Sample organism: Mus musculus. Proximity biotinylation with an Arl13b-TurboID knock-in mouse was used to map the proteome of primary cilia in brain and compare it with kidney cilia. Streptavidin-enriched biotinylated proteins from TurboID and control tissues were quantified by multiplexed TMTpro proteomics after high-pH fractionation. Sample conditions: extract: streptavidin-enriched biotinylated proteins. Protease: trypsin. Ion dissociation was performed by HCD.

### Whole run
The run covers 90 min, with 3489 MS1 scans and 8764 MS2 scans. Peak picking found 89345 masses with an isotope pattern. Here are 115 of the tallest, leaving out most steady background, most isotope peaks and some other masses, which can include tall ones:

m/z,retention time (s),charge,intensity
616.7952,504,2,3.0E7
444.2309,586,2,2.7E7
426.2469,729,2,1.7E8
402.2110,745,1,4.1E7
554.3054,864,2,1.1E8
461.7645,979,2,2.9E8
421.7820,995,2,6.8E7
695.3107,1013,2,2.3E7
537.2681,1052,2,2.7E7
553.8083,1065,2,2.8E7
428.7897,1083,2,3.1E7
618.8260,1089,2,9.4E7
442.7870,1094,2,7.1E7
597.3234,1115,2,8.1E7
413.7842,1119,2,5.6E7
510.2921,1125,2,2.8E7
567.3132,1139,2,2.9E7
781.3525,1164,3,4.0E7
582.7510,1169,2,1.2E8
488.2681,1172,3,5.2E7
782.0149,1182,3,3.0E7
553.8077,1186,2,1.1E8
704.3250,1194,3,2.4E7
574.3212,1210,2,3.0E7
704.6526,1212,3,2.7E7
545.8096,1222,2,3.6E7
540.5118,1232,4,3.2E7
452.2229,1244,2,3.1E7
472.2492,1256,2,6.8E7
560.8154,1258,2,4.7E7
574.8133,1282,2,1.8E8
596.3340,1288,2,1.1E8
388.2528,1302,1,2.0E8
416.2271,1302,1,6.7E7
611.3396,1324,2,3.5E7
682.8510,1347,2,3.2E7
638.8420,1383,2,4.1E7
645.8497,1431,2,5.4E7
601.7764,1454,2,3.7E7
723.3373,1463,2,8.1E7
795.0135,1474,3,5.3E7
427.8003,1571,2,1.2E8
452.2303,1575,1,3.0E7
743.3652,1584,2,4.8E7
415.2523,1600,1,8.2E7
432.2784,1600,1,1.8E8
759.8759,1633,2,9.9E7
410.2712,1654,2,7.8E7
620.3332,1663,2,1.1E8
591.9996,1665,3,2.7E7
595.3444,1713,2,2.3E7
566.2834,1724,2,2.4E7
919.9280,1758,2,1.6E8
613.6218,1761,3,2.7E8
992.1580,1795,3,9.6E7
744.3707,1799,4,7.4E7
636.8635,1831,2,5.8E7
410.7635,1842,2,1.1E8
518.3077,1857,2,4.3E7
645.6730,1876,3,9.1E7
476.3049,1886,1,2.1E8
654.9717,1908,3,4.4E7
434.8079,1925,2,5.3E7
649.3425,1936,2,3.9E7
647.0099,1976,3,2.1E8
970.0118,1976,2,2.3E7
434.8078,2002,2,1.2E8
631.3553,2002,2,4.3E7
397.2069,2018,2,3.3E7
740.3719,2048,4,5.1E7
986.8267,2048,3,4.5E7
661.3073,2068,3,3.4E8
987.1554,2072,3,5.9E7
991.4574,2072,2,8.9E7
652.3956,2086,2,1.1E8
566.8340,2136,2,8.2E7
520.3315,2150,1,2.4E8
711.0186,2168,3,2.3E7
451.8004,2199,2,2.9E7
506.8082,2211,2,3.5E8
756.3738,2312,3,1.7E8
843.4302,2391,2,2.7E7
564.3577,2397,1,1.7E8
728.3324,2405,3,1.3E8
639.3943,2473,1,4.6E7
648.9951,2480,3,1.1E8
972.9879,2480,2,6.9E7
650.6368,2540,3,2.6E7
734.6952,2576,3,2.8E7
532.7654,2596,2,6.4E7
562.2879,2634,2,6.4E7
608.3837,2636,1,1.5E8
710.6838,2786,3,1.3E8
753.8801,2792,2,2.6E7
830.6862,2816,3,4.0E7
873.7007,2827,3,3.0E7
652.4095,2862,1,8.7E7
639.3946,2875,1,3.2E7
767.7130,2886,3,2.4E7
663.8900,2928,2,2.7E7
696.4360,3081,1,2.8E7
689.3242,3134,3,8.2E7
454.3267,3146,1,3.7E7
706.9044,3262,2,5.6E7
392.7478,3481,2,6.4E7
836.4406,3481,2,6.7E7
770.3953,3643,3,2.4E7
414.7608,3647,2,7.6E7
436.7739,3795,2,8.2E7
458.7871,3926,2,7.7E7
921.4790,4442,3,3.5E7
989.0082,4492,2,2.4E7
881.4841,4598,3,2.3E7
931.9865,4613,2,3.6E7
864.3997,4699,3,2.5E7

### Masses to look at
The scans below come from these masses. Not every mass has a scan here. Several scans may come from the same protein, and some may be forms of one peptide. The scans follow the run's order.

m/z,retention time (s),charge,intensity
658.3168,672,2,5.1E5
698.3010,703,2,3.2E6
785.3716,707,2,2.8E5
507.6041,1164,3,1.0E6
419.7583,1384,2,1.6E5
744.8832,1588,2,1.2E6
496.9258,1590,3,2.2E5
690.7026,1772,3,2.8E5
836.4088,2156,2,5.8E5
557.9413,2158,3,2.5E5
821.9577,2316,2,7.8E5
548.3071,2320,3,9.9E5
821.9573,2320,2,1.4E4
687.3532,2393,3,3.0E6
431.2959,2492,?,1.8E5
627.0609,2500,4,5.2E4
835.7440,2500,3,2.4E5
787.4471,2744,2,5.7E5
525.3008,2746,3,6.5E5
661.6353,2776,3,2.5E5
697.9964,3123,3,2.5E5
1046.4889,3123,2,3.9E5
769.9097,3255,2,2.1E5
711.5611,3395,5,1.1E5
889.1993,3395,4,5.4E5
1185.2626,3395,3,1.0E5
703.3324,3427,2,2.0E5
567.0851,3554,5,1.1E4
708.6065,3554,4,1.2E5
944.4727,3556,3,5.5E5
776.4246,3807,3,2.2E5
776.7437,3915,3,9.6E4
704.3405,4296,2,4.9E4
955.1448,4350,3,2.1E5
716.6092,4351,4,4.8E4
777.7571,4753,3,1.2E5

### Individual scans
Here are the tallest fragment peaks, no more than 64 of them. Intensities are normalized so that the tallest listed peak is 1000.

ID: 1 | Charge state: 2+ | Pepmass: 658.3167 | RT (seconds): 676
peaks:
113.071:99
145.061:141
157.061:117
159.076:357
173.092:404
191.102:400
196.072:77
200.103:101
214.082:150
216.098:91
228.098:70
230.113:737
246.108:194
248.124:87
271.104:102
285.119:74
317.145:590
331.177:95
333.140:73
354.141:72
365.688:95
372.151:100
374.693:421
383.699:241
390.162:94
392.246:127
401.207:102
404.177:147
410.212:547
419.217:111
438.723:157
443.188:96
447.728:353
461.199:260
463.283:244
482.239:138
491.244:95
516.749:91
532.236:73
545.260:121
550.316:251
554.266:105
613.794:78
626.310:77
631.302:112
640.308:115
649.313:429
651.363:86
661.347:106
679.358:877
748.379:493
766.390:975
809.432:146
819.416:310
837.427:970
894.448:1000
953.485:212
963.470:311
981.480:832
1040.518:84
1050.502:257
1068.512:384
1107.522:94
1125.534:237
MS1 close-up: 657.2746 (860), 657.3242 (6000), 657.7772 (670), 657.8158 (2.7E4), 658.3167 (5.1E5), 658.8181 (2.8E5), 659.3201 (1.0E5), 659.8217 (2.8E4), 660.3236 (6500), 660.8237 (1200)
Shortlist:
#1 [+304.2071]-SASESAGSSGTA (0.99)
Protein: Receptor expression-enhancing protein 1 (Reep1, Q8BGH4)
Explained peaks:
int GS: 145.061
int AS: 159.076
y2-H2O: 173.092
y2: 191.102
int SAG: 216.098
int SGT-H2O: 228.098
y3-H2O: 230.113
int SGT: 246.108
y3: 248.124
y4-H2O: 317.145
int SSGT: 333.140
b1: 392.246
y5-H2O: 404.177
y6-H2O: 461.199
b2: 463.283
y7-H2O: 532.236
b3: 550.316
p-H2O++: 649.313
a4: 651.363
b4-H2O: 661.347
b4: 679.358
b5-H2O: 748.379
b5: 766.390
a6: 809.432
b6-H2O: 819.416
b6: 837.427
b7: 894.448
a8: 953.485
b8-H2O: 963.470
b8: 981.480
a9: 1040.518
b9-H2O: 1050.502
b9: 1068.512
b10-H2O: 1107.522
b10: 1125.534

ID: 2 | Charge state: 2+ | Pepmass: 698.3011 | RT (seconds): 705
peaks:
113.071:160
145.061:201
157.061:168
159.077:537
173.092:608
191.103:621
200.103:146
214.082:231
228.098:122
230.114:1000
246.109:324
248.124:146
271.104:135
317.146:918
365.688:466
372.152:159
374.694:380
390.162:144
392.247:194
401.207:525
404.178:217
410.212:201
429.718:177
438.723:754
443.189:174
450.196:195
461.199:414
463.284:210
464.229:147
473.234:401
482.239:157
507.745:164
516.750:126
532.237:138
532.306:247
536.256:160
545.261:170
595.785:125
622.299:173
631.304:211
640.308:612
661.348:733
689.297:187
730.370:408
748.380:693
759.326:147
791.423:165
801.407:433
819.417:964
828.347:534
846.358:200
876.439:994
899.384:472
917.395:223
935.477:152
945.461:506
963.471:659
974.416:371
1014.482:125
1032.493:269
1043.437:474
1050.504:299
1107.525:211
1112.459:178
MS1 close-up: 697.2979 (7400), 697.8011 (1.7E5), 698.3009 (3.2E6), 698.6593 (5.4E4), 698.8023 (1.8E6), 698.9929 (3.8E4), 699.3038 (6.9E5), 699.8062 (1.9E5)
Relative to scan 1, the neutral mass is about 79.97 Da heavier. Shared peaks include scan 1's b1, b2, y2 and y3. Shifted by that mass: that scan's b4 to 759.326, b5 to 846.358, b6 to 917.395, b7 to 974.416.
Shortlist:
#1 [+304.2071]-SAS[+79.9663]ESAGSSGTA (0.99)
Protein: Receptor expression-enhancing protein 1 (Reep1, Q8BGH4)
Explained peaks:
int GS: 145.061
int SA: 159.077
y2-H2O: 173.092
y2: 191.103
int SGT-H2O: 228.098
y3-H2O: 230.114
int SGT: 246.109
y3: 248.124
y4-H2O: 317.146
b1: 392.247
y5-H2O: 404.178
y6-H2O: 461.199
b2: 463.284
y7-H2O: 532.237
b3-H3PO4: 532.306
b4-H3PO4: 661.348
p-H2O++: 689.297
b5-H3PO4: 748.380
b4: 759.326
b6-H3PO4: 819.417
b5-H2O: 828.347
b5: 846.358
b7-H3PO4: 876.439
b6-H2O: 899.384
b6: 917.395
b8-H3PO4: 963.471
b7: 974.416
b8-H2O: 1043.437
b9-H3PO4: 1050.504
b10-H3PO4: 1107.525

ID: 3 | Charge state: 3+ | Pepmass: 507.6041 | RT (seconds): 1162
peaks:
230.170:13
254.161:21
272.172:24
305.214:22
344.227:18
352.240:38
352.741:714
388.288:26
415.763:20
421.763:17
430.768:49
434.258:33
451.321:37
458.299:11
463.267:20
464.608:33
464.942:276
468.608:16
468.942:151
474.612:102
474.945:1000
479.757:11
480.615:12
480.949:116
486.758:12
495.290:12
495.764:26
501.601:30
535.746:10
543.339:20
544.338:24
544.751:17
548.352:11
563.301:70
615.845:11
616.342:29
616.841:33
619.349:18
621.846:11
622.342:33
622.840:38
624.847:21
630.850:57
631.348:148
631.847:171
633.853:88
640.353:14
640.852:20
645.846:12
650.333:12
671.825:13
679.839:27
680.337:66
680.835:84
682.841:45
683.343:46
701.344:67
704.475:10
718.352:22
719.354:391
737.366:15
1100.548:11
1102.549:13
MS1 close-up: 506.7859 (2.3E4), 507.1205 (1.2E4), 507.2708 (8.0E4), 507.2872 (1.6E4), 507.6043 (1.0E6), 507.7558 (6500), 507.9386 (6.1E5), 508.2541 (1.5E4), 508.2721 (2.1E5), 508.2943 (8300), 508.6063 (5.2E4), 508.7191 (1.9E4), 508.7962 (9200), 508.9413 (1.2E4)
Shortlist:
#1 [+304.2071]-EESS[+79.9663]PRK[+304.2071] (0.90)
Protein: Ankyrin-2 (Ank2, Q8C8R3) (or a close relative)
Explained peaks:
int PR: 254.161
tag ion: 305.214
y3-NH3++: 344.227
y3++: 352.741
y5-H3PO4++: 430.768
b1: 434.258
y1: 451.321
p-H3PO4+++: 474.945
y5++: 479.757
b6-H3PO4++: 486.758
y6-H3PO4++: 495.290
p-H2O+++: 501.601
b6++: 535.746
b2: 563.301
a3: 622.342
b3: 650.333
y3: 704.475
b4-H3PO4: 719.354

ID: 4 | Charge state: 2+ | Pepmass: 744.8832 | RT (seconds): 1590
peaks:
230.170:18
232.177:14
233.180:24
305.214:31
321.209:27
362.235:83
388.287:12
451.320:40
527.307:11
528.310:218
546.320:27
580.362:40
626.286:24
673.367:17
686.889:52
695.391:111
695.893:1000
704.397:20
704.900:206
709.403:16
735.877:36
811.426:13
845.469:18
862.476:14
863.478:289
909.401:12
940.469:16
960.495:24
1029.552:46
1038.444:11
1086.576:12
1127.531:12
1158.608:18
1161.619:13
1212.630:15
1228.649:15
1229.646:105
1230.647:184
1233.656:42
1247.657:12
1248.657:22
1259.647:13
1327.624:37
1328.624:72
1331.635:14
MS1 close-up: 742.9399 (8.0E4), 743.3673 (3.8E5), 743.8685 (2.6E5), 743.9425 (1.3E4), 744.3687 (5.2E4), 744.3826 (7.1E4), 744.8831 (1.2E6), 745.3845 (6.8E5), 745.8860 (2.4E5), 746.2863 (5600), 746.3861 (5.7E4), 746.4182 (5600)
Shortlist:
#1 [+304.2071]-GPS[+79.9663]PGEEK[+304.2071] (0.99)
Protein: Brefeldin A-inhibited guanine nucleotide-exchange protein 3 (Arfgef3, Q3UGY8)
Explained peaks:
tag ion: 305.214
b1: 362.235
y1: 451.320
b3-H3PO4: 528.310
y2: 580.362
b3: 626.286
p-H3PO4++: 695.893
y3: 709.403
p-H2O++: 735.877
b6-H3PO4: 811.426
y5-H2O: 845.469
y5: 863.478
b6: 909.401
b7-H3PO4: 940.469
y7-H3PO4: 1029.552
b7: 1038.444
y7: 1127.531

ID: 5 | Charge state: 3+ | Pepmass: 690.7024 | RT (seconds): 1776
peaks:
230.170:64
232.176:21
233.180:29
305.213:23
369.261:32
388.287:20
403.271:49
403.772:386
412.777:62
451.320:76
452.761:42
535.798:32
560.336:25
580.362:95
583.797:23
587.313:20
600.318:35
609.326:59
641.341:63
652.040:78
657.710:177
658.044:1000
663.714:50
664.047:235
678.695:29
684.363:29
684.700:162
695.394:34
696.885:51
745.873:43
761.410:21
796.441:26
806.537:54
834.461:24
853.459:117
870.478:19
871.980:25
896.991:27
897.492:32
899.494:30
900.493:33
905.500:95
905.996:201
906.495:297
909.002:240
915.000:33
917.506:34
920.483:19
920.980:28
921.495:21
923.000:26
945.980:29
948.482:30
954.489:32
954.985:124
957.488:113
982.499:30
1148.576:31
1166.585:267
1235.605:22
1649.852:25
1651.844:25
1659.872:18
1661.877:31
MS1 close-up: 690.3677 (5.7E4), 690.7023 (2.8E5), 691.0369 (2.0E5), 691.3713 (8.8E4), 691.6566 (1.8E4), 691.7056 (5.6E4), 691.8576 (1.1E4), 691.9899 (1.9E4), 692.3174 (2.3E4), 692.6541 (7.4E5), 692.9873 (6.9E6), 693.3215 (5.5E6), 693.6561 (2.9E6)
Shortlist:
#1 [+304.2071]-K[+304.2071]S[+79.9663]PSEGTDEK[+304.2071] (0.99)
Protein: PH and SEC7 domain-containing protein 3 (Psd3, Q2PFD7)
Explained peaks:
tag ion: 305.213
b1++: 369.261
b2-H3PO4++: 403.772
y1: 451.320
b2++: 452.761
b4-H2O++: 535.798
b5-H3PO4++: 560.336
y2: 580.362
y8++: 583.797
b5-H2O++: 600.318
b5++: 609.326
p-H3PO4+++: 658.044
p-H2O+++: 684.700
y3: 695.394
b8-H3PO4++: 696.885
b8++: 745.873
b9-H3PO4++: 761.410
y4: 796.441
b2-H3PO4: 806.537
y5: 853.459
y6: 982.499
y8-H2O: 1148.576
y8: 1166.585
y9-H3PO4: 1235.605

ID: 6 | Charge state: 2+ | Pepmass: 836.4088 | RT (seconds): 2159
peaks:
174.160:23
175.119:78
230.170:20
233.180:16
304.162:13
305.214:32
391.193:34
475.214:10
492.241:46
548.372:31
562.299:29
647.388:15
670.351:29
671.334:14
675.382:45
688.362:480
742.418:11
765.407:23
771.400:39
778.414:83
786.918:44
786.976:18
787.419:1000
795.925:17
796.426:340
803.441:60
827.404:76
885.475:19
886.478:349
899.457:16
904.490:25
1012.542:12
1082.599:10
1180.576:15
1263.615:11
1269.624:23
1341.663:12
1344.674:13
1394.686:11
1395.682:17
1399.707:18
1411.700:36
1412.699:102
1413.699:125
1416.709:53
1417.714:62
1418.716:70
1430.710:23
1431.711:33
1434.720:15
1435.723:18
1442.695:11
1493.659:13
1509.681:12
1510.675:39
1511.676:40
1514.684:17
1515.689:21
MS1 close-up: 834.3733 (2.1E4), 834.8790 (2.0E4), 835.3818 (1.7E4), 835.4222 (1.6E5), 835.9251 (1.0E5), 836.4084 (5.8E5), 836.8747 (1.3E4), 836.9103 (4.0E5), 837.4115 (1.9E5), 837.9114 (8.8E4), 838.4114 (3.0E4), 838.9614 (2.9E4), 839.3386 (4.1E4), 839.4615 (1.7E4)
Shortlist:
#1 [+304.2071]-PC[+57.0215]LQT[+79.9663]PVTSER (0.99)
Protein: Ankyrin-2 (Ank2, Q8C8R3)
Explained peaks:
y1: 175.119
y2: 304.162
tag ion: 305.214
y3: 391.193
y4-NH3: 475.214
y4: 492.241
b2: 562.299
a3: 647.388
y6-H2O: 670.351
y6-NH3: 671.334
b3: 675.382
y6: 688.362
y7-H3PO4: 771.400
p-H3PO4++: 787.419
b4: 803.441
p-H2O++: 827.404
b5-H3PO4: 886.478
y8-H3PO4: 899.457
y9-H3PO4: 1012.542
b7-H3PO4: 1082.599
b7: 1180.576
b8-H2O: 1263.615

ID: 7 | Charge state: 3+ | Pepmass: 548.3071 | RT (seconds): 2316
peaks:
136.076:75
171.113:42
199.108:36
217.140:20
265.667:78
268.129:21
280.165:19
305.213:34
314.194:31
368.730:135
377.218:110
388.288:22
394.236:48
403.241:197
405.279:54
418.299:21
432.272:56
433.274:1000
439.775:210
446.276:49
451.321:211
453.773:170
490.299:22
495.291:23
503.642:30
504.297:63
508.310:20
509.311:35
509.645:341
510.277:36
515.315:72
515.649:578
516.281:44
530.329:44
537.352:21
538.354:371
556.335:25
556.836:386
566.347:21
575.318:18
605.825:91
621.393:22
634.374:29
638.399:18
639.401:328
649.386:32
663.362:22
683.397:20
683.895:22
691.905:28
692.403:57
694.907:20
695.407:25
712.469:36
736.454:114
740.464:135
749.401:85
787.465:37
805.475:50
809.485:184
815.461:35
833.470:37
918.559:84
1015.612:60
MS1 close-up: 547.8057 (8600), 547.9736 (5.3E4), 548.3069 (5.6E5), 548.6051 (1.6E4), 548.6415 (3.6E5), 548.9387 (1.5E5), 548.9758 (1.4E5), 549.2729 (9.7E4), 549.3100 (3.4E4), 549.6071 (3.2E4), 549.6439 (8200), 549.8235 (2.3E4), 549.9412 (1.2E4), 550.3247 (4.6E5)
Shortlist:
#1 [+304.2071]-QPPIS[+79.9663]PTSK[+304.2071] (0.99)
Protein: Ankyrin-2 (Ank2, Q8C8R3)
Explained peaks:
int PT-CO: 171.113
int PT: 199.108
tag ion: 305.213
y4++: 368.730
y5-H3PO4++: 403.241
a1: 405.279
b1: 433.274
y1: 451.321
y7-H3PO4++: 508.310
p-H3PO4+++: 515.649
b2: 530.329
y2: 538.354
y8-H3PO4++: 556.836
y8++: 605.825
y3-H2O: 621.393
y3: 639.401
a4: 712.469
y4: 736.454
b4: 740.464
y5-H3PO4: 805.475
b5-H3PO4: 809.485
y6-H3PO4: 918.559
y7-H3PO4: 1015.612

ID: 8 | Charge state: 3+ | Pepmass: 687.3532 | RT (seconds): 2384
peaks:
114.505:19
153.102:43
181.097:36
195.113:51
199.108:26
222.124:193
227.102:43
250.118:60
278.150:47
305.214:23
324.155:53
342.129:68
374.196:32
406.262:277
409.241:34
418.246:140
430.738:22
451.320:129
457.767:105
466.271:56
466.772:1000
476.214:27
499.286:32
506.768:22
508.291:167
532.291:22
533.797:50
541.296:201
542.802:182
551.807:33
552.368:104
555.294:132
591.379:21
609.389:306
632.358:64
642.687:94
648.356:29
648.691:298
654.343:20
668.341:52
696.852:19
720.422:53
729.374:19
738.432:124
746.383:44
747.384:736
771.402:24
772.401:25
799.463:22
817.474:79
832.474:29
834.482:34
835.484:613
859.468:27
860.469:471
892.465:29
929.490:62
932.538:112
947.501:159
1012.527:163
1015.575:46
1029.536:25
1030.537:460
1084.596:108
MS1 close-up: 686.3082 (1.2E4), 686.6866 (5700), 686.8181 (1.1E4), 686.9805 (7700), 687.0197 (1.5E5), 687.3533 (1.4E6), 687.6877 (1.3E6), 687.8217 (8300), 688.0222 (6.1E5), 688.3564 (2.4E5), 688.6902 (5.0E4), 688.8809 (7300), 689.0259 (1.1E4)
Shortlist:
#1 [+304.2071]-TPEDIST[+79.9663]PPEGTK[+304.2071] (0.99)
Protein: Ankyrin-2 (Ank2, Q8C8R3)
Explained peaks:
int PP: 195.113
int PE-CO: 199.108
int PE: 227.102
tag ion: 305.214
int PPE: 324.155
int PED: 342.129
b1: 406.262
y5-H2O++: 409.241
y5++: 418.246
y1: 451.320
y6-H2O++: 457.767
y6++: 466.772
y7-H3PO4++: 508.291
y8-H3PO4++: 551.807
y2: 552.368
y3-H2O: 591.379
y3: 609.389
b3: 632.358
y4-H2O: 720.422
b4-H2O: 729.374
y4: 738.432
b4: 747.384
y5-H2O: 817.474
a5: 832.474
y5: 835.484
b5: 860.469
b6-H2O: 929.490
y6: 932.538
b6: 947.501
y7-H3PO4: 1015.575
b7-H3PO4: 1030.537

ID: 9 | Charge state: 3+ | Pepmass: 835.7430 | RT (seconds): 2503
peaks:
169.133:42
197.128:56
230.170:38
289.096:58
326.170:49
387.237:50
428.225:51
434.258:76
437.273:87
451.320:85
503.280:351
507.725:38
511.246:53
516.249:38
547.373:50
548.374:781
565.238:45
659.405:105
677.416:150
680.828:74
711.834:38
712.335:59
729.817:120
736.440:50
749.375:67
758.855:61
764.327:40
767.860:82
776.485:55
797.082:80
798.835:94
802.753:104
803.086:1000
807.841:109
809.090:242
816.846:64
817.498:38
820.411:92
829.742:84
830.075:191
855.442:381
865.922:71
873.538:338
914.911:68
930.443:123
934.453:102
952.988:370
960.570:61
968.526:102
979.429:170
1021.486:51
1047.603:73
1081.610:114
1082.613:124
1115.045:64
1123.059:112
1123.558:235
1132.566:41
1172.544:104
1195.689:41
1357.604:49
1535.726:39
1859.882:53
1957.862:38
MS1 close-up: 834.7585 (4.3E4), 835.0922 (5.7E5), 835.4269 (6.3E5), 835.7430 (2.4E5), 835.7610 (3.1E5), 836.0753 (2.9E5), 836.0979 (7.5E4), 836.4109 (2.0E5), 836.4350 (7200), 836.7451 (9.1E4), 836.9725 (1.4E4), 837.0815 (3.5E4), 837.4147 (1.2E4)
Shortlist:
#1 [+304.2071]-ES[+79.9663]PC[+57.0215]RDSLESSPVEPK[+304.2071] (0.99)
Protein: Ankyrin-2 (Ank2, Q8C8R3)
Explained peaks:
int PV-CO: 169.133
int PV: 197.128
int PVE: 326.170
b1: 434.258
y5++: 437.273
y1: 451.320
b2-H3PO4: 503.280
b5++: 507.725
b6-H3PO4++: 516.249
y2: 548.374
b6++: 565.238
y3-H2O: 659.405
y3: 677.416
b9-H3PO4++: 680.828
b9++: 729.817
b10-H2O++: 764.327
b11-H3PO4++: 767.860
y4: 776.485
p-H3PO4+++: 803.086
b11-H2O++: 807.841
b11++: 816.846
p-H2O+++: 829.742
p-NH3+++: 830.075
b13-H3PO4++: 865.922
y5: 873.538
b13++: 914.911
b14-H3PO4++: 930.443
y14++: 952.988
y6: 960.570
b14++: 979.429
y7: 1047.603
b14-H3PO4: 1859.882
b14: 1957.862

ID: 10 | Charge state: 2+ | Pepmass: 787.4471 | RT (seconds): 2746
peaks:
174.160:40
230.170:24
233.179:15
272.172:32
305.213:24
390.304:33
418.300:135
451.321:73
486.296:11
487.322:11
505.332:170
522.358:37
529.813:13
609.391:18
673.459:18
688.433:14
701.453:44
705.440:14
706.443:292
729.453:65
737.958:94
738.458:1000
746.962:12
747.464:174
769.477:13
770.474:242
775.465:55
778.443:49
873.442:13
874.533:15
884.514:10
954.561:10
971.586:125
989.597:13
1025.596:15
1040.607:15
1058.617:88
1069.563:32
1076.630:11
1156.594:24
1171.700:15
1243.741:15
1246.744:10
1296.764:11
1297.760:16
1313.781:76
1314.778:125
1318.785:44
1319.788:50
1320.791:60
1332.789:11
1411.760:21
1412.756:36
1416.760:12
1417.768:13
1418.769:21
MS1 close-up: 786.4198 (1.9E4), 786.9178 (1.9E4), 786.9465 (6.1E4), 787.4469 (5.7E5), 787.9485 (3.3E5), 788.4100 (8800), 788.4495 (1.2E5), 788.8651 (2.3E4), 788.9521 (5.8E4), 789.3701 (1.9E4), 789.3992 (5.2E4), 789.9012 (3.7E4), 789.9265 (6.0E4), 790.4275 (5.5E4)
Shortlist:
#1 [+304.2071]-LSPVS[+79.9663]PSAK[+304.2071] (0.99)
Protein: Ankyrin-2 (Ank2, Q8C8R3)
Explained peaks:
tag ion: 305.213
a1: 390.304
b1: 418.300
y1: 451.321
y7-H3PO4++: 486.296
b2-H2O: 487.322
b2: 505.332
y2: 522.358
y8-H3PO4++: 529.813
y3: 609.391
a4: 673.459
y4-H2O: 688.433
b4: 701.453
y4: 706.443
p-H3PO4++: 738.458
b5-H3PO4: 770.474
y5-H3PO4: 775.465
p-H2O++: 778.443
y5: 873.442
y6-H3PO4: 874.533
b7-H3PO4: 954.561
y7-H3PO4: 971.586
b8-H3PO4: 1025.596
y8-H3PO4: 1058.617
y7: 1069.563
y8: 1156.594

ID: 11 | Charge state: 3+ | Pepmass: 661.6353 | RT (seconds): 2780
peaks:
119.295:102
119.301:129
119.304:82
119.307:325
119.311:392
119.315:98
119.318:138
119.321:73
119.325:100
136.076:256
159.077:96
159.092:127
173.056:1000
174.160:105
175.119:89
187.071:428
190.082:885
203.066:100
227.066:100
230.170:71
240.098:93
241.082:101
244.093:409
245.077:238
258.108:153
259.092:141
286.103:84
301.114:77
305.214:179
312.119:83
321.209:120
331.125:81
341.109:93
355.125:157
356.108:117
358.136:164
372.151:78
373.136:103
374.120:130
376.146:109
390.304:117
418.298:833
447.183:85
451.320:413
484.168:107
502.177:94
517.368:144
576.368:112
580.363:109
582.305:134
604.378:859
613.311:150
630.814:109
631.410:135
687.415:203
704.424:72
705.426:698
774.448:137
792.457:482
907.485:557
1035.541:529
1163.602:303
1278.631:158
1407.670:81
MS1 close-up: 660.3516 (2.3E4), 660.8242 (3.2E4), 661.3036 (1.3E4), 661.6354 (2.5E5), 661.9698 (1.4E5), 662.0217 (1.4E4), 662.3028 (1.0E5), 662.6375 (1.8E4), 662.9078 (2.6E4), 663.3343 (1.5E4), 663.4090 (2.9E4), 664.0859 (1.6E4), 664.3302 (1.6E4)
Shortlist:
#1 [+304.2071]-LWTSDQQDEEAGEGN (0.99)
Protein: 14-3-3 protein eta (Ywhah, P68510)
Explained peaks:
int GE-CO: 159.077
immonium W: 159.092
y2-NH3: 173.056
int GE: 187.071
y2: 190.082
int SD: 203.066
int DE-H2O: 227.066
int EAG-H2O: 240.098
int EE-H2O: 241.082
int DQ: 244.093
int DE: 245.077
int EAG: 258.108
int EE: 259.092
y3-H2O: 301.114
tag ion: 305.214
int SDQ: 331.125
int QDE-H2O: 355.125
int DEE-H2O: 356.108
y4-H2O: 358.136
int DQQ: 372.151
int QDE: 373.136
int DEE: 374.120
y4: 376.146
a1: 390.304
b1: 418.298
y5: 447.183
int QDEE: 502.177
b2: 604.378
b3-H2O: 687.415
b3: 705.426
b4-H2O: 774.448
b4: 792.457
b5: 907.485
b6: 1035.541
b7: 1163.602
b8: 1278.631
b9: 1407.670

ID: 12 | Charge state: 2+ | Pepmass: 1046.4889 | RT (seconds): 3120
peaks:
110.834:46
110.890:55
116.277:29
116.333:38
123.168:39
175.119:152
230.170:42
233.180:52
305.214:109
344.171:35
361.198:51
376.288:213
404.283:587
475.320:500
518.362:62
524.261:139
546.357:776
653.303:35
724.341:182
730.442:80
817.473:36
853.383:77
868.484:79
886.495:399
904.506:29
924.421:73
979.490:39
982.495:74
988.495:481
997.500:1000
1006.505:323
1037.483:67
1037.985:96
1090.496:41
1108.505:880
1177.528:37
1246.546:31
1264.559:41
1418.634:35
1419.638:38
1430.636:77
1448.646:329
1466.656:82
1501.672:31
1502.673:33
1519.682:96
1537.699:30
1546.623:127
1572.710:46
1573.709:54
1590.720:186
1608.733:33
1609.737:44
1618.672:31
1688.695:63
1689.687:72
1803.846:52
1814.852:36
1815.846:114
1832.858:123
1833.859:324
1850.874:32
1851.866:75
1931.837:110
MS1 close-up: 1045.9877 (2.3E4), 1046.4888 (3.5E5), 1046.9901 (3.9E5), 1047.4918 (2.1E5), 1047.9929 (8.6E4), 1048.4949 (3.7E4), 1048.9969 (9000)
Shortlist:
#1 [+304.2071]-VAAPSSS[+79.9663]PSAEAEYWR (0.95)
Protein: Brefeldin A-inhibited guanine nucleotide-exchange protein 3 (Arfgef3, Q3UGY8)
Explained peaks:
y1: 175.119
tag ion: 305.214
y2-NH3: 344.171
y2: 361.198
a1: 376.288
b1: 404.283
b2: 475.320
a3: 518.362
y3: 524.261
b3: 546.357
y4: 653.303
y5: 724.341
b5: 730.442
b6: 817.473
y6: 853.383
b7-H3PO4: 886.495
y7: 924.421
p-H3PO4++: 997.500
p-H2O++: 1037.483
p-NH3++: 1037.985
y9-H2O: 1090.496
y9: 1108.505
y10-H3PO4: 1177.528
y11-H3PO4: 1264.559
y13-H3PO4: 1448.646
y14-H3PO4: 1519.682
y13: 1546.623
y15-H3PO4: 1590.720
y15: 1688.695
y15 13C: 1689.687

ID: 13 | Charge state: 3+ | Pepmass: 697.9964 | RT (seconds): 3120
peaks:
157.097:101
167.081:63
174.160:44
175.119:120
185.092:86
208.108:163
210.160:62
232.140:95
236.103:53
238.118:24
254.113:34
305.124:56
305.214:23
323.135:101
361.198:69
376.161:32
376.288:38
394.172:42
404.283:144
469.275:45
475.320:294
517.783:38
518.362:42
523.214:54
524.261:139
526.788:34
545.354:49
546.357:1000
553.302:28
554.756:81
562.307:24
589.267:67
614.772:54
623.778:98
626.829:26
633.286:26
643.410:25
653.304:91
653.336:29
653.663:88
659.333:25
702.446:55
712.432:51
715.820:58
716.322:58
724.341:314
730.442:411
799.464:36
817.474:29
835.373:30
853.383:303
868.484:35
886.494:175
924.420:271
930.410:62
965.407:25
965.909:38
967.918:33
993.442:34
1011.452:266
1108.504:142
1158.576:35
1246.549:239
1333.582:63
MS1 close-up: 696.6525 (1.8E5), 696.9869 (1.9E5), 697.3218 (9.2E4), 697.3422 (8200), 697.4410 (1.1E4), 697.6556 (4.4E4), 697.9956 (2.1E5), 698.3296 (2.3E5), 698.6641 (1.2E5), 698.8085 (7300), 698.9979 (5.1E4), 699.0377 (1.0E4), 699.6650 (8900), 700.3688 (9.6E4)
Same neutral mass as scan 12, at another charge and at about the same time. Recurring here: that scan's y1, y2, y3, y4, y5, y6, y7 and y9.
Shortlist:
#1 [+304.2071]-VAAPSSS[+79.9663]PSAEAEYWR (0.99)
Protein: Brefeldin A-inhibited guanine nucleotide-exchange protein 3 (Arfgef3, Q3UGY8)
Explained peaks:
int PS-CO: 157.097
int PS-H2O: 167.081
y1: 175.119
int PS: 185.092
tag ion: 305.214
y2: 361.198
a1: 376.288
b1: 404.283
b2: 475.320
a3: 518.362
y3: 524.261
b3: 546.357
y9++: 554.756
y10-H3PO4++: 589.267
b4: 643.410
y4: 653.304
a5: 702.446
b5-H2O: 712.432
y5: 724.341
b5: 730.442
b6-H2O: 799.464
b6: 817.474
y6-H2O: 835.373
y6: 853.383
b7-H3PO4: 886.494
y7: 924.420
y8-H2O: 993.442
y8: 1011.452
y9: 1108.504

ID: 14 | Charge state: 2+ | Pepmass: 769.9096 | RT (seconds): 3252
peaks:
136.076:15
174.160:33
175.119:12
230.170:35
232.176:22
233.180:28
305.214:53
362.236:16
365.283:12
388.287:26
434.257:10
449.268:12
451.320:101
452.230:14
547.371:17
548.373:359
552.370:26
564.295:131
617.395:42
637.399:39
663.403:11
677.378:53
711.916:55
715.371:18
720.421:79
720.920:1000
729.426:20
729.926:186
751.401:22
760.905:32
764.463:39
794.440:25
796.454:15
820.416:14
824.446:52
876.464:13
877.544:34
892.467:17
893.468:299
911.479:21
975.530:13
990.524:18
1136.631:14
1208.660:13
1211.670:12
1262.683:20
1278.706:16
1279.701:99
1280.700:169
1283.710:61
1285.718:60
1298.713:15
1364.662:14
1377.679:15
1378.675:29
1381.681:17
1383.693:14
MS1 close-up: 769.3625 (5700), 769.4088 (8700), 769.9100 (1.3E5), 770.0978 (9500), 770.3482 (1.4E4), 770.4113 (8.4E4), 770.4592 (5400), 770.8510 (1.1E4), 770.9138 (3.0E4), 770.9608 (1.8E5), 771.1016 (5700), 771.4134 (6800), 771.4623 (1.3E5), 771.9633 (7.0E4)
Shortlist:
#1 [+304.2071]-GSDLFS[+79.9663]PK[+304.2071] (0.99)
Protein: Vacuolar protein sorting-associated protein 45 (Vps45, P97390)
Explained peaks:
tag ion: 305.214
b1: 362.236
b2: 449.268
y1: 451.320
y2: 548.373
b3: 564.295
y3-H3PO4: 617.395
b4: 677.378
y3: 715.371
p-H3PO4++: 720.920
p-H2O++: 760.905
y4-H3PO4: 764.463
a5: 796.454
b5: 824.446
y5-H3PO4: 877.544
b6-H3PO4: 893.468
y5: 975.530
b7-H3PO4: 990.524

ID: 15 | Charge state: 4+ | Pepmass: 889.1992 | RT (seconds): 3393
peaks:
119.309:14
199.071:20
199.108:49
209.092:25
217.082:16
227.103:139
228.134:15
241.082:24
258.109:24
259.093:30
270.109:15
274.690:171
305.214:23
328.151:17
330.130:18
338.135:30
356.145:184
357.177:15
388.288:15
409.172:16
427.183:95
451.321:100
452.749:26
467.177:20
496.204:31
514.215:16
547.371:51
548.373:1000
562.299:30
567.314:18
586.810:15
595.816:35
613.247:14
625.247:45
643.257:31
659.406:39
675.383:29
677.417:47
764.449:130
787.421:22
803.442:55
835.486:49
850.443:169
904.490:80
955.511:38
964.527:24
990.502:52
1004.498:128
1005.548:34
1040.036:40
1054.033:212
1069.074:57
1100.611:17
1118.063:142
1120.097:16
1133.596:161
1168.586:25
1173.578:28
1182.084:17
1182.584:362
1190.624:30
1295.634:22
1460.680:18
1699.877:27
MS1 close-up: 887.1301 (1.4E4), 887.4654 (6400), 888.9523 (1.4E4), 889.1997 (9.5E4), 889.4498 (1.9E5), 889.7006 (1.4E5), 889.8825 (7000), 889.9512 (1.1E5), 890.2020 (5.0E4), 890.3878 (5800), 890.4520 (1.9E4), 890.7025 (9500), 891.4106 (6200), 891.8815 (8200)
Relative to scan 6, the neutral mass is about 1881.96 Da heavier. Recurring here: scan 6's b2, b3 and b4.
Shortlist:
#1 [+304.2071]-PC[+57.0215]LQTPVTSERGS[+79.9663]PIVQEPEEASEPK[+304.2071] (0.95)
Protein: Ankyrin-2 (Ank2, Q8C8R3)
Explained peaks:
int SE-H2O: 199.071
int TP: 199.108
int EP-H2O: 209.092
int SE: 217.082
int EP: 227.103
int VQ: 228.134
int EE-H2O: 241.082
int QE: 258.109
int EE: 259.093
y2++: 274.690
tag ion: 305.214
int EEA: 330.130
int EPE-H2O: 338.135
int EPE: 356.145
int VQE: 357.177
int PEEA: 427.183
y1: 451.321
int PEEAS: 514.215
y2: 548.373
b2: 562.299
int PIVQE: 567.314
y8-H2O++: 586.810
y8++: 595.816
int PEEASE: 643.257
y3-H2O: 659.406
b3: 675.383
y3: 677.417
y4: 764.449
b11++: 787.421
b4: 803.442
y5: 835.486
b13-H3PO4++: 850.443
b5: 904.490
b15-H3PO4++: 955.511
y6: 964.527
b15++: 1004.498
b16++: 1054.033
b17-H3PO4++: 1069.074
b7: 1100.611
b17++: 1118.063
b18-H3PO4++: 1133.596
b18++: 1182.584
y8: 1190.624
b20++: 1295.634
b13-H3PO4: 1699.877

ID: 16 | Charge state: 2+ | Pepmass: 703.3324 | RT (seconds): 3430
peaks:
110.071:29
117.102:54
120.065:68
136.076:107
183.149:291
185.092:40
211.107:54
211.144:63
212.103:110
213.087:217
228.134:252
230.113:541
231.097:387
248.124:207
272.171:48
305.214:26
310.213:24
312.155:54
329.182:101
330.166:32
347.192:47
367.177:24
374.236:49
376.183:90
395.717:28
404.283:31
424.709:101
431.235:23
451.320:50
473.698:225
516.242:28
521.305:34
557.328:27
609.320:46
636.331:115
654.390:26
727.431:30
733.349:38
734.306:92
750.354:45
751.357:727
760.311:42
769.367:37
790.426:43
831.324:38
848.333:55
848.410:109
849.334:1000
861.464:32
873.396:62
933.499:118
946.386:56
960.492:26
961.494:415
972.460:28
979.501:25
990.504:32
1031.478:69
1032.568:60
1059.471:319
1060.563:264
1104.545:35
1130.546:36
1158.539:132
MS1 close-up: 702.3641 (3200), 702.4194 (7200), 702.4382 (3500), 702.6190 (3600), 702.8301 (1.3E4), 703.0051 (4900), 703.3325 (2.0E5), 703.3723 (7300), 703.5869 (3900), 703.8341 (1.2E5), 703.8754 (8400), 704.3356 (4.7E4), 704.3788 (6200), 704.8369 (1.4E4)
Shortlist:
#1 [+304.2071]-S[+79.9663]FDDPIVQT (0.99)
Protein: Heat shock 70 kDa protein 4L (Hspa4l, P48722)
Explained peaks:
y1: 120.065
int PI-CO: 183.149
int DP-CO: 185.092
int PI: 211.144
int DP: 213.087
int VQ: 228.134
y2-H2O: 230.113
y2-NH3: 231.097
y2: 248.124
tag ion: 305.214
int PIV: 310.213
y3-H2O: 329.182
y3-NH3: 330.166
y3: 347.192
b2-H3PO4: 521.305
y5: 557.328
b3-H3PO4: 636.331
b3: 734.306
b4-H3PO4: 751.357
y7-H2O: 769.367
b4-H2O: 831.324
b5-H3PO4: 848.410
b4: 849.334
b5: 946.386
b6-H3PO4: 961.494
a6: 1031.478
b6: 1059.471
b7-H3PO4: 1060.563
a7: 1130.546
b7: 1158.539

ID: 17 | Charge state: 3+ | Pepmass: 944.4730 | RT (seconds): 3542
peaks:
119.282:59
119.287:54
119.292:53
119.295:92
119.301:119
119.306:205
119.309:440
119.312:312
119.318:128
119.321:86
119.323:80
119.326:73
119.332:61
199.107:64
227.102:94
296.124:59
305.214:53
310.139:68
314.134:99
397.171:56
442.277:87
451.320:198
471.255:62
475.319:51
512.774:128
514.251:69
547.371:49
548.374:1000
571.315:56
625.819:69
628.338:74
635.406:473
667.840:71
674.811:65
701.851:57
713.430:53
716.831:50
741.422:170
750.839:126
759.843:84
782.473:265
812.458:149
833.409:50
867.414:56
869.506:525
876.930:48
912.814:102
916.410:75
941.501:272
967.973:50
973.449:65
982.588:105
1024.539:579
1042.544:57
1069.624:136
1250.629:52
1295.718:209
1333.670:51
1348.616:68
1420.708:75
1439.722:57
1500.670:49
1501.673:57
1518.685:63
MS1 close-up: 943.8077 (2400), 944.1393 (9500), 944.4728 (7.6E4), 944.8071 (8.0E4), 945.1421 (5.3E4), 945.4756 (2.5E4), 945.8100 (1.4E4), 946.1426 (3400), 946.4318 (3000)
Shortlist:
#1 [+304.2071]-HEGLAET[+79.9663]PETSPESLSFSPK[+304.2071] (0.99)
Protein: Ankyrin-2 (Ank2, Q8C8R3)
Explained peaks:
int PE-CO: 199.107
int PE: 227.102
int SPE-H2O: 296.124
tag ion: 305.214
int SPE: 314.134
b1: 442.277
y1: 451.320
b6++: 471.255
b7-H3PO4++: 512.774
int PESLS: 514.251
y2: 548.374
b2: 571.315
b9-H3PO4++: 625.819
b3: 628.338
y3: 635.406
b9++: 674.811
a4: 713.430
b4: 741.422
b11-H2O++: 759.843
y4: 782.473
b5: 812.458
y5: 869.506
b14-H2O++: 916.410
b6: 941.501
y6: 982.588
b7-H3PO4: 1024.539
y7: 1069.624
b9-H3PO4: 1250.629
y9: 1295.718
b9: 1348.616
b11-H2O: 1518.685

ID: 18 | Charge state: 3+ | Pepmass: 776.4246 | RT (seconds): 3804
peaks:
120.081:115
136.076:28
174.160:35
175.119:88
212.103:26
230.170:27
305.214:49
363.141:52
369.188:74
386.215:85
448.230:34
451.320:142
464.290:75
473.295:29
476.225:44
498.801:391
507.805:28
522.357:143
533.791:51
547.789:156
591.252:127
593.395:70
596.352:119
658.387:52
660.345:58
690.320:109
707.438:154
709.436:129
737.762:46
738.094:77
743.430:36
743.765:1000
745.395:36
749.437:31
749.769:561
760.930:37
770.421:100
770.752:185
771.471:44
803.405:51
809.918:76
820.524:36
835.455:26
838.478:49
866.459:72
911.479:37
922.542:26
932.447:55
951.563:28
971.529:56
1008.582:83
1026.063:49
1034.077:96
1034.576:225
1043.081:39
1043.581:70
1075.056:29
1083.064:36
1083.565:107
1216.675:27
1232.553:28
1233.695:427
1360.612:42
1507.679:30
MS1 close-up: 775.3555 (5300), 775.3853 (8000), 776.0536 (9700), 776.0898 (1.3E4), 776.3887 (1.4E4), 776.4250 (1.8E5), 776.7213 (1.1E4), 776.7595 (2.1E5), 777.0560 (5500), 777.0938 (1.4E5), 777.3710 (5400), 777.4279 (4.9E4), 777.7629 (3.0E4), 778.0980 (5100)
Shortlist:
#1 [+304.2071]-PQGAIRS[+79.9663]PQGLELPLPNR (0.99)
Protein: Ankyrin-2 (Ank2, Q8C8R3)
Explained peaks:
y1: 175.119
int PN: 212.103
tag ion: 305.214
y3-NH3: 369.188
y3: 386.215
b6++: 464.290
b7-H3PO4++: 498.801
b7++: 547.789
y5: 596.352
b4: 658.387
b9++: 660.345
y6: 709.436
p-H3PO4+++: 743.765
b11++: 745.395
b12-H3PO4++: 760.930
p-H2O+++: 770.421
p-NH3+++: 770.752
b5: 771.471
b12++: 809.918
y7: 838.478
b13++: 866.459
b15-H3PO4++: 922.542
y8: 951.563
b15++: 971.529
y9: 1008.582
y11-NH3: 1216.675
y11: 1233.695

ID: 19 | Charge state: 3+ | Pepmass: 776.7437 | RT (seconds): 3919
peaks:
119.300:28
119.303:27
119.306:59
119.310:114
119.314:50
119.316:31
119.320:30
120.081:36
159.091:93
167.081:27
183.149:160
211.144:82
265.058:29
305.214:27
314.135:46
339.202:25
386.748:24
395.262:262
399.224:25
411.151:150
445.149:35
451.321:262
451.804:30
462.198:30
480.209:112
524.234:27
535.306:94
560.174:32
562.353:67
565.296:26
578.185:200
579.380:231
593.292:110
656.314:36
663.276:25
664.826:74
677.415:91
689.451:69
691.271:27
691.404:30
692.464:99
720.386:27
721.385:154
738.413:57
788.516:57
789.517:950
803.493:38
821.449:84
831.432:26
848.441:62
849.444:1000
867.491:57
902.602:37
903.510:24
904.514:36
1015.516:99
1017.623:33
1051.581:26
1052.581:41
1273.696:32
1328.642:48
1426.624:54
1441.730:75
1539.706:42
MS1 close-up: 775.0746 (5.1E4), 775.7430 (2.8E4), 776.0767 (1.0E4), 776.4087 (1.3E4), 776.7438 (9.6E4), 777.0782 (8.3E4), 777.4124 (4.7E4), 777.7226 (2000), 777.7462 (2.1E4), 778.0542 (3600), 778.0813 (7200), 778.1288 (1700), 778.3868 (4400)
Shortlist:
#1 [+304.2071]-TEWQPS[+79.9663]PTDIPLQK[+304.2071] (0.98)
Protein: Ankyrin-2 (Ank2, Q8C8R3)
Explained peaks:
immonium W: 159.091
int IP-CO: 183.149
int IP: 211.144
int PS[+79.9663]: 265.058
tag ion: 305.214
int PTD: 314.135
int PLQ: 339.202
y4-NH3++: 386.748
y4++: 395.262
y1: 451.321
y5++: 451.804
b2: 535.306
y2-NH3: 562.353
int PS[+79.9663]PTD: 578.185
y2: 579.380
int PS[+79.9663]PTDI: 691.271
y10-H3PO4++: 691.404
y3: 692.464
b3: 721.385
y4: 789.517
a4: 821.449
b4-H2O: 831.432
b4: 849.444
y5: 902.602
b6-H3PO4: 1015.516
y6: 1017.623
b9-H3PO4: 1328.642
b9: 1426.624
b10-H3PO4: 1441.730
b10: 1539.706

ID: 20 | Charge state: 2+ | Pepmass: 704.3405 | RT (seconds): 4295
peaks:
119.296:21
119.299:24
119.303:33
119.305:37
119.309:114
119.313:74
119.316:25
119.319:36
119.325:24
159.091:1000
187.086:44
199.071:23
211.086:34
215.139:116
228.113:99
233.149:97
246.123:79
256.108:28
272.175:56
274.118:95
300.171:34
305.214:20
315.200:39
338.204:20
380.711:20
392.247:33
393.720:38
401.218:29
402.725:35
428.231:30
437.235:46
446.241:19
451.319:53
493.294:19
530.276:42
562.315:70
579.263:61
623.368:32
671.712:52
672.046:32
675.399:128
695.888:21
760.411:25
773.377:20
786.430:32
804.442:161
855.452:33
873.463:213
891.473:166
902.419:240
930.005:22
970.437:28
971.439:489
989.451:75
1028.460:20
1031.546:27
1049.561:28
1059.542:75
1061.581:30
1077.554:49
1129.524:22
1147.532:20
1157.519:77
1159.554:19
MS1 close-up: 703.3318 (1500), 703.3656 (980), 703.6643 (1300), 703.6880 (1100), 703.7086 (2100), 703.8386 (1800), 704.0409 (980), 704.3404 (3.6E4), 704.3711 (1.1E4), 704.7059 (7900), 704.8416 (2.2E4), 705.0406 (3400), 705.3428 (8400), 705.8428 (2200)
Shortlist:
#1 [+304.2071]-STS[+79.9663]LESWLT (0.98)
Protein: A-kinase anchor protein 6 (Akap6, Q2VEB4)
Explained peaks:
immonium W: 159.091
y2-H2O: 215.139
y2: 233.149
int SW-CO: 246.123
int SW-H2O: 256.108
int WL-CO: 272.175
int SW: 274.118
int WL: 300.171
tag ion: 305.214
b1: 392.247
y3-H2O: 401.218
b2: 493.294
b3-H3PO4: 562.315
b4-H3PO4: 675.399
b4: 773.377
b5-H3PO4: 804.442
b6-H3PO4: 891.473
b5: 902.419
b6-H2O: 971.439
b6: 989.451
b7-H3PO4: 1077.554
b7-H2O: 1157.519

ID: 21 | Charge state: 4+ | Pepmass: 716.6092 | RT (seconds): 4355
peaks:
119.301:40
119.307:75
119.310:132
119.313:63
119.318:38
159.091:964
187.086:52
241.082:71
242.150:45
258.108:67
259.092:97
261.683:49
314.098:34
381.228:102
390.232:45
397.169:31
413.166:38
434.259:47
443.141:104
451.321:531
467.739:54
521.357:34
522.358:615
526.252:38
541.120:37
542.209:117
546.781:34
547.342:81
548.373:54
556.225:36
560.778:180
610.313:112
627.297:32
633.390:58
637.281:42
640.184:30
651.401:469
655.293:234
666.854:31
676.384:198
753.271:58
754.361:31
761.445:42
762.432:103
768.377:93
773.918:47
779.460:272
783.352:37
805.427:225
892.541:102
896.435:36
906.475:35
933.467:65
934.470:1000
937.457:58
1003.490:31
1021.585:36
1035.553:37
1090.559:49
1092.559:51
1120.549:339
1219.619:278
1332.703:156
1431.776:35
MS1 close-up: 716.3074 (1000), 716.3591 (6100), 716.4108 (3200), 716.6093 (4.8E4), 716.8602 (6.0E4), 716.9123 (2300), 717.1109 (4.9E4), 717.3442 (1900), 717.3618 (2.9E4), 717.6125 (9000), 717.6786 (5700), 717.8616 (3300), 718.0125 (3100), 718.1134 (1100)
Shortlist:
#1 [+304.2071]-ELEEEWVIVS[+79.9663]DEEIQEAK[+304.2071] (0.99)
Protein: Ankyrin-2 (Ank2, Q8C8R3)
Explained peaks:
immonium W: 159.091
int EE-H2O: 241.082
int IQ: 242.150
int QE: 258.108
int EE: 259.092
y2++: 261.683
y4-H2O++: 381.228
y4++: 390.232
b1: 434.259
y1: 451.321
y2: 522.358
int S[+79.9663]DEE: 541.120
b2: 547.342
y3-H2O: 633.390
y3: 651.401
b3: 676.384
y4-H2O: 761.445
y4-NH3: 762.432
y11-H3PO4++: 773.918
y4: 779.460
b4: 805.427
y5: 892.541
a5: 906.475
b5: 934.470
y6: 1021.585
a6: 1092.559
b6: 1120.549
b7: 1219.619
b8: 1332.703
b9: 1431.776

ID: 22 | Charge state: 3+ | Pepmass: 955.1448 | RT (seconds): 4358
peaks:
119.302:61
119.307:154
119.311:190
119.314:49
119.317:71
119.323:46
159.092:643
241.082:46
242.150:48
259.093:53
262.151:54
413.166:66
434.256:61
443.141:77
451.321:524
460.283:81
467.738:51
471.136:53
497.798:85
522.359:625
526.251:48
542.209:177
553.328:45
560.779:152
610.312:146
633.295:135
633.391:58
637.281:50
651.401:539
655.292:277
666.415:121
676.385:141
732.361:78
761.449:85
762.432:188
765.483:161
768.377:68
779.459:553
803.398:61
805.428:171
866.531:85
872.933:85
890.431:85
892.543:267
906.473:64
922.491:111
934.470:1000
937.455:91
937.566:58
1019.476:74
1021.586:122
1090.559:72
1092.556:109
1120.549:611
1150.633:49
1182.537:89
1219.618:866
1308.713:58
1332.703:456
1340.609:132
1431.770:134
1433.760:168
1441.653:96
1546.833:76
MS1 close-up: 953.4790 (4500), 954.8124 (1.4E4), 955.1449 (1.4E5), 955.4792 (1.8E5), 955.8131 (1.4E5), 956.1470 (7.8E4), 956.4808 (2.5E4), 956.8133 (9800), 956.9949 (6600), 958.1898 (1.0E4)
Same neutral mass as scan 21, at another charge and at about the same time. Recurring here: scan 21's b8, b9, y1, y2, y3, y4, y5 and y6.
Shortlist:
#1 [+304.2071]-ELEEEWVIVS[+79.9663]DEEIQEAK[+304.2071] (0.99)
Protein: Ankyrin-2 (Ank2, Q8C8R3)
Explained peaks:
immonium W: 159.092
int EE-H2O: 241.082
int IQ: 242.150
int EE: 259.093
b1: 434.256
y1: 451.321
y2: 522.359
y3-H2O: 633.391
y3: 651.401
b3: 676.385
y4-H2O: 761.449
y4-NH3: 762.432
y4: 779.459
b4: 805.428
y5: 892.543
a5: 906.473
p-H3PO4+++: 922.491
b5: 934.470
y6: 1021.586
a6: 1092.556
b6: 1120.549
y7: 1150.633
b7: 1219.618
b8: 1332.703
b9: 1431.770
y11-H3PO4: 1546.833

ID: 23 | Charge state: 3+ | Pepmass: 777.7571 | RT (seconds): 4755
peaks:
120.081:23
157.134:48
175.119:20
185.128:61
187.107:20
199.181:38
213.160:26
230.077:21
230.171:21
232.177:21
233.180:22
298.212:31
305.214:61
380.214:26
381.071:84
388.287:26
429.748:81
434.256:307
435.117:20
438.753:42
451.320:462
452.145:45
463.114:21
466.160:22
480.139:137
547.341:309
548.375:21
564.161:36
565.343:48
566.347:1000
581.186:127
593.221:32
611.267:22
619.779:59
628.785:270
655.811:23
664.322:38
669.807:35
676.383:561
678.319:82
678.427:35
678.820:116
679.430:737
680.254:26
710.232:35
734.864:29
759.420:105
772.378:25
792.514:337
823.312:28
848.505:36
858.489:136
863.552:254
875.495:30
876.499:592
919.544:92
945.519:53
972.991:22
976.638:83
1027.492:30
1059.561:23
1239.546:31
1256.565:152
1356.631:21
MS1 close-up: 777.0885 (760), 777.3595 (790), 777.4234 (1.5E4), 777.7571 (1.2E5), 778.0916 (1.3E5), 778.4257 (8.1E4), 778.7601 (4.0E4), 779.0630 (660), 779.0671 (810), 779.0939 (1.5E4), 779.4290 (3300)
Shortlist:
#1 [+304.2071]-ELETVC[+47.9847]NDVLALLDK[+304.2071] (0.90)
Protein: 14-3-3 protein eta (Ywhah, P68510)
Explained peaks:
int LA-CO: 157.134
int LA: 185.128
int VL: 213.160
int ND: 230.077
int LAL: 298.212
tag ion: 305.214
int C[+47.9847]ND: 381.071
b1: 434.256
y1: 451.320
int TVC[+47.9847]N: 466.160
int VC[+47.9847]ND: 480.139
b2: 547.341
y2: 566.347
b3: 676.383
y3: 679.430
b4-H2O: 759.420
y4: 792.514
a5: 848.505
b5-H2O: 858.489
y5: 863.552
b5: 876.499
y6: 976.638
b6: 1027.492
b8-NH3: 1239.546
b8: 1256.565

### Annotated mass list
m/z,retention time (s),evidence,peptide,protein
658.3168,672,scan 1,[+304.2071]-SASESAGSSGTA,Reep1
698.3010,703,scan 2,[+304.2071]-SAS[+79.9663]ESAGSSGTA,Reep1
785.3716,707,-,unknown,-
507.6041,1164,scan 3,[+304.2071]-EESS[+79.9663]PRK[+304.2071],Ank2 (or a close relative)
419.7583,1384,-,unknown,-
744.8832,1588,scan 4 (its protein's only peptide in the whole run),[+304.2071]-GPS[+79.9663]PGEEK[+304.2071],Arfgef3 (rests on one peptide)
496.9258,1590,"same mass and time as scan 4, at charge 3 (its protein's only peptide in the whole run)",[+304.2071]-GPS[+79.9663]PGEEK[+304.2071],Arfgef3 (rests on one peptide)
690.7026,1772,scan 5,[+304.2071]-K[+304.2071]S[+79.9663]PSEGTDEK[+304.2071],Psd3
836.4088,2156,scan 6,[+304.2071]-PC[+57.0215]LQT[+79.9663]PVTSER,Ank2
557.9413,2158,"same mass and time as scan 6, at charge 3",[+304.2071]-PC[+57.0215]LQT[+79.9663]PVTSER,Ank2
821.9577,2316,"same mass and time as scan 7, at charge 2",[+304.2071]-QPPIS[+79.9663]PTSK[+304.2071],Ank2
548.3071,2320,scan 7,[+304.2071]-QPPIS[+79.9663]PTSK[+304.2071],Ank2
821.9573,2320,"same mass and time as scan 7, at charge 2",[+304.2071]-QPPIS[+79.9663]PTSK[+304.2071],Ank2
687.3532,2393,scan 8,[+304.2071]-TPEDIST[+79.9663]PPEGTK[+304.2071],Ank2
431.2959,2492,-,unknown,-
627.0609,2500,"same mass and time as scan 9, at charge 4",[+304.2071]-ES[+79.9663]PC[+57.0215]RDSLESSPVEPK[+304.2071],Ank2
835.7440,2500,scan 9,[+304.2071]-ES[+79.9663]PC[+57.0215]RDSLESSPVEPK[+304.2071],Ank2
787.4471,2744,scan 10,[+304.2071]-LSPVS[+79.9663]PSAK[+304.2071],Ank2
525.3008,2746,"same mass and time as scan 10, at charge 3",[+304.2071]-LSPVS[+79.9663]PSAK[+304.2071],Ank2
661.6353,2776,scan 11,[+304.2071]-LWTSDQQDEEAGEGN,Ywhah
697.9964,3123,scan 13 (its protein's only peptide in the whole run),[+304.2071]-VAAPSSS[+79.9663]PSAEAEYWR,Arfgef3 (rests on one peptide)
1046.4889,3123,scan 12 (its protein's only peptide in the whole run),[+304.2071]-VAAPSSS[+79.9663]PSAEAEYWR,Arfgef3 (rests on one peptide)
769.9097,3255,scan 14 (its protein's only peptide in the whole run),[+304.2071]-GSDLFS[+79.9663]PK[+304.2071],Vps45 (rests on one peptide)
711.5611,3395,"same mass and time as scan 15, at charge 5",[+304.2071]-PC[+57.0215]LQTPVTSERGS[+79.9663]PIVQEPEEASEPK[+304.2071],Ank2
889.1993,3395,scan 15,[+304.2071]-PC[+57.0215]LQTPVTSERGS[+79.9663]PIVQEPEEASEPK[+304.2071],Ank2
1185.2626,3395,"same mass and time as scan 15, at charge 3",[+304.2071]-PC[+57.0215]LQTPVTSERGS[+79.9663]PIVQEPEEASEPK[+304.2071],Ank2
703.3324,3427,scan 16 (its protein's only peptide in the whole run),[+304.2071]-S[+79.9663]FDDPIVQT,Hspa4l (rests on one peptide)
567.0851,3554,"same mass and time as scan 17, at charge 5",[+304.2071]-HEGLAET[+79.9663]PETSPESLSFSPK[+304.2071],Ank2
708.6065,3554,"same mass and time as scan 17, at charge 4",[+304.2071]-HEGLAET[+79.9663]PETSPESLSFSPK[+304.2071],Ank2
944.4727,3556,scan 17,[+304.2071]-HEGLAET[+79.9663]PETSPESLSFSPK[+304.2071],Ank2
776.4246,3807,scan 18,[+304.2071]-PQGAIRS[+79.9663]PQGLELPLPNR,Ank2
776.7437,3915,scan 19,[+304.2071]-TEWQPS[+79.9663]PTDIPLQK[+304.2071],Ank2
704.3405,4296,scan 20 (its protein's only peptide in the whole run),[+304.2071]-STS[+79.9663]LESWLT,Akap6 (rests on one peptide)
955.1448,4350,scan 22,[+304.2071]-ELEEEWVIVS[+79.9663]DEEIQEAK[+304.2071],Ank2
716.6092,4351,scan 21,[+304.2071]-ELEEEWVIVS[+79.9663]DEEIQEAK[+304.2071],Ank2
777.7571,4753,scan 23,[+304.2071]-ELETVC[+47.9847]NDVLALLDK[+304.2071],Ywhah

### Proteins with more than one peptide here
- Scans 3, 6, 7, 8, 9, 10, 15, 17, 18, 19, 21 and 22: 11 peptides of Ankyrin-2 (Ank2, Q8C8R3). These scans cover residues 1553-1570, 1815-1823, 1932-1940, 2196-2215, 2358-2375, 2421-2436, 3310-3323 and 3739-3784 of its 3898 residues. 1 of the peptides could also come from a close relative.
- Scans 4, 12 and 13: 2 peptides of Brefeldin A-inhibited guanine nucleotide-exchange protein 3 (Arfgef3, Q3UGY8). These scans cover residues 1640-1655 and 1734-1741 of its 2170 residues.
- Scans 11 and 23: 2 peptides of 14-3-3 protein eta (Ywhah, P68510). These scans cover residues 92-106 and 232-246 of its 246 residues.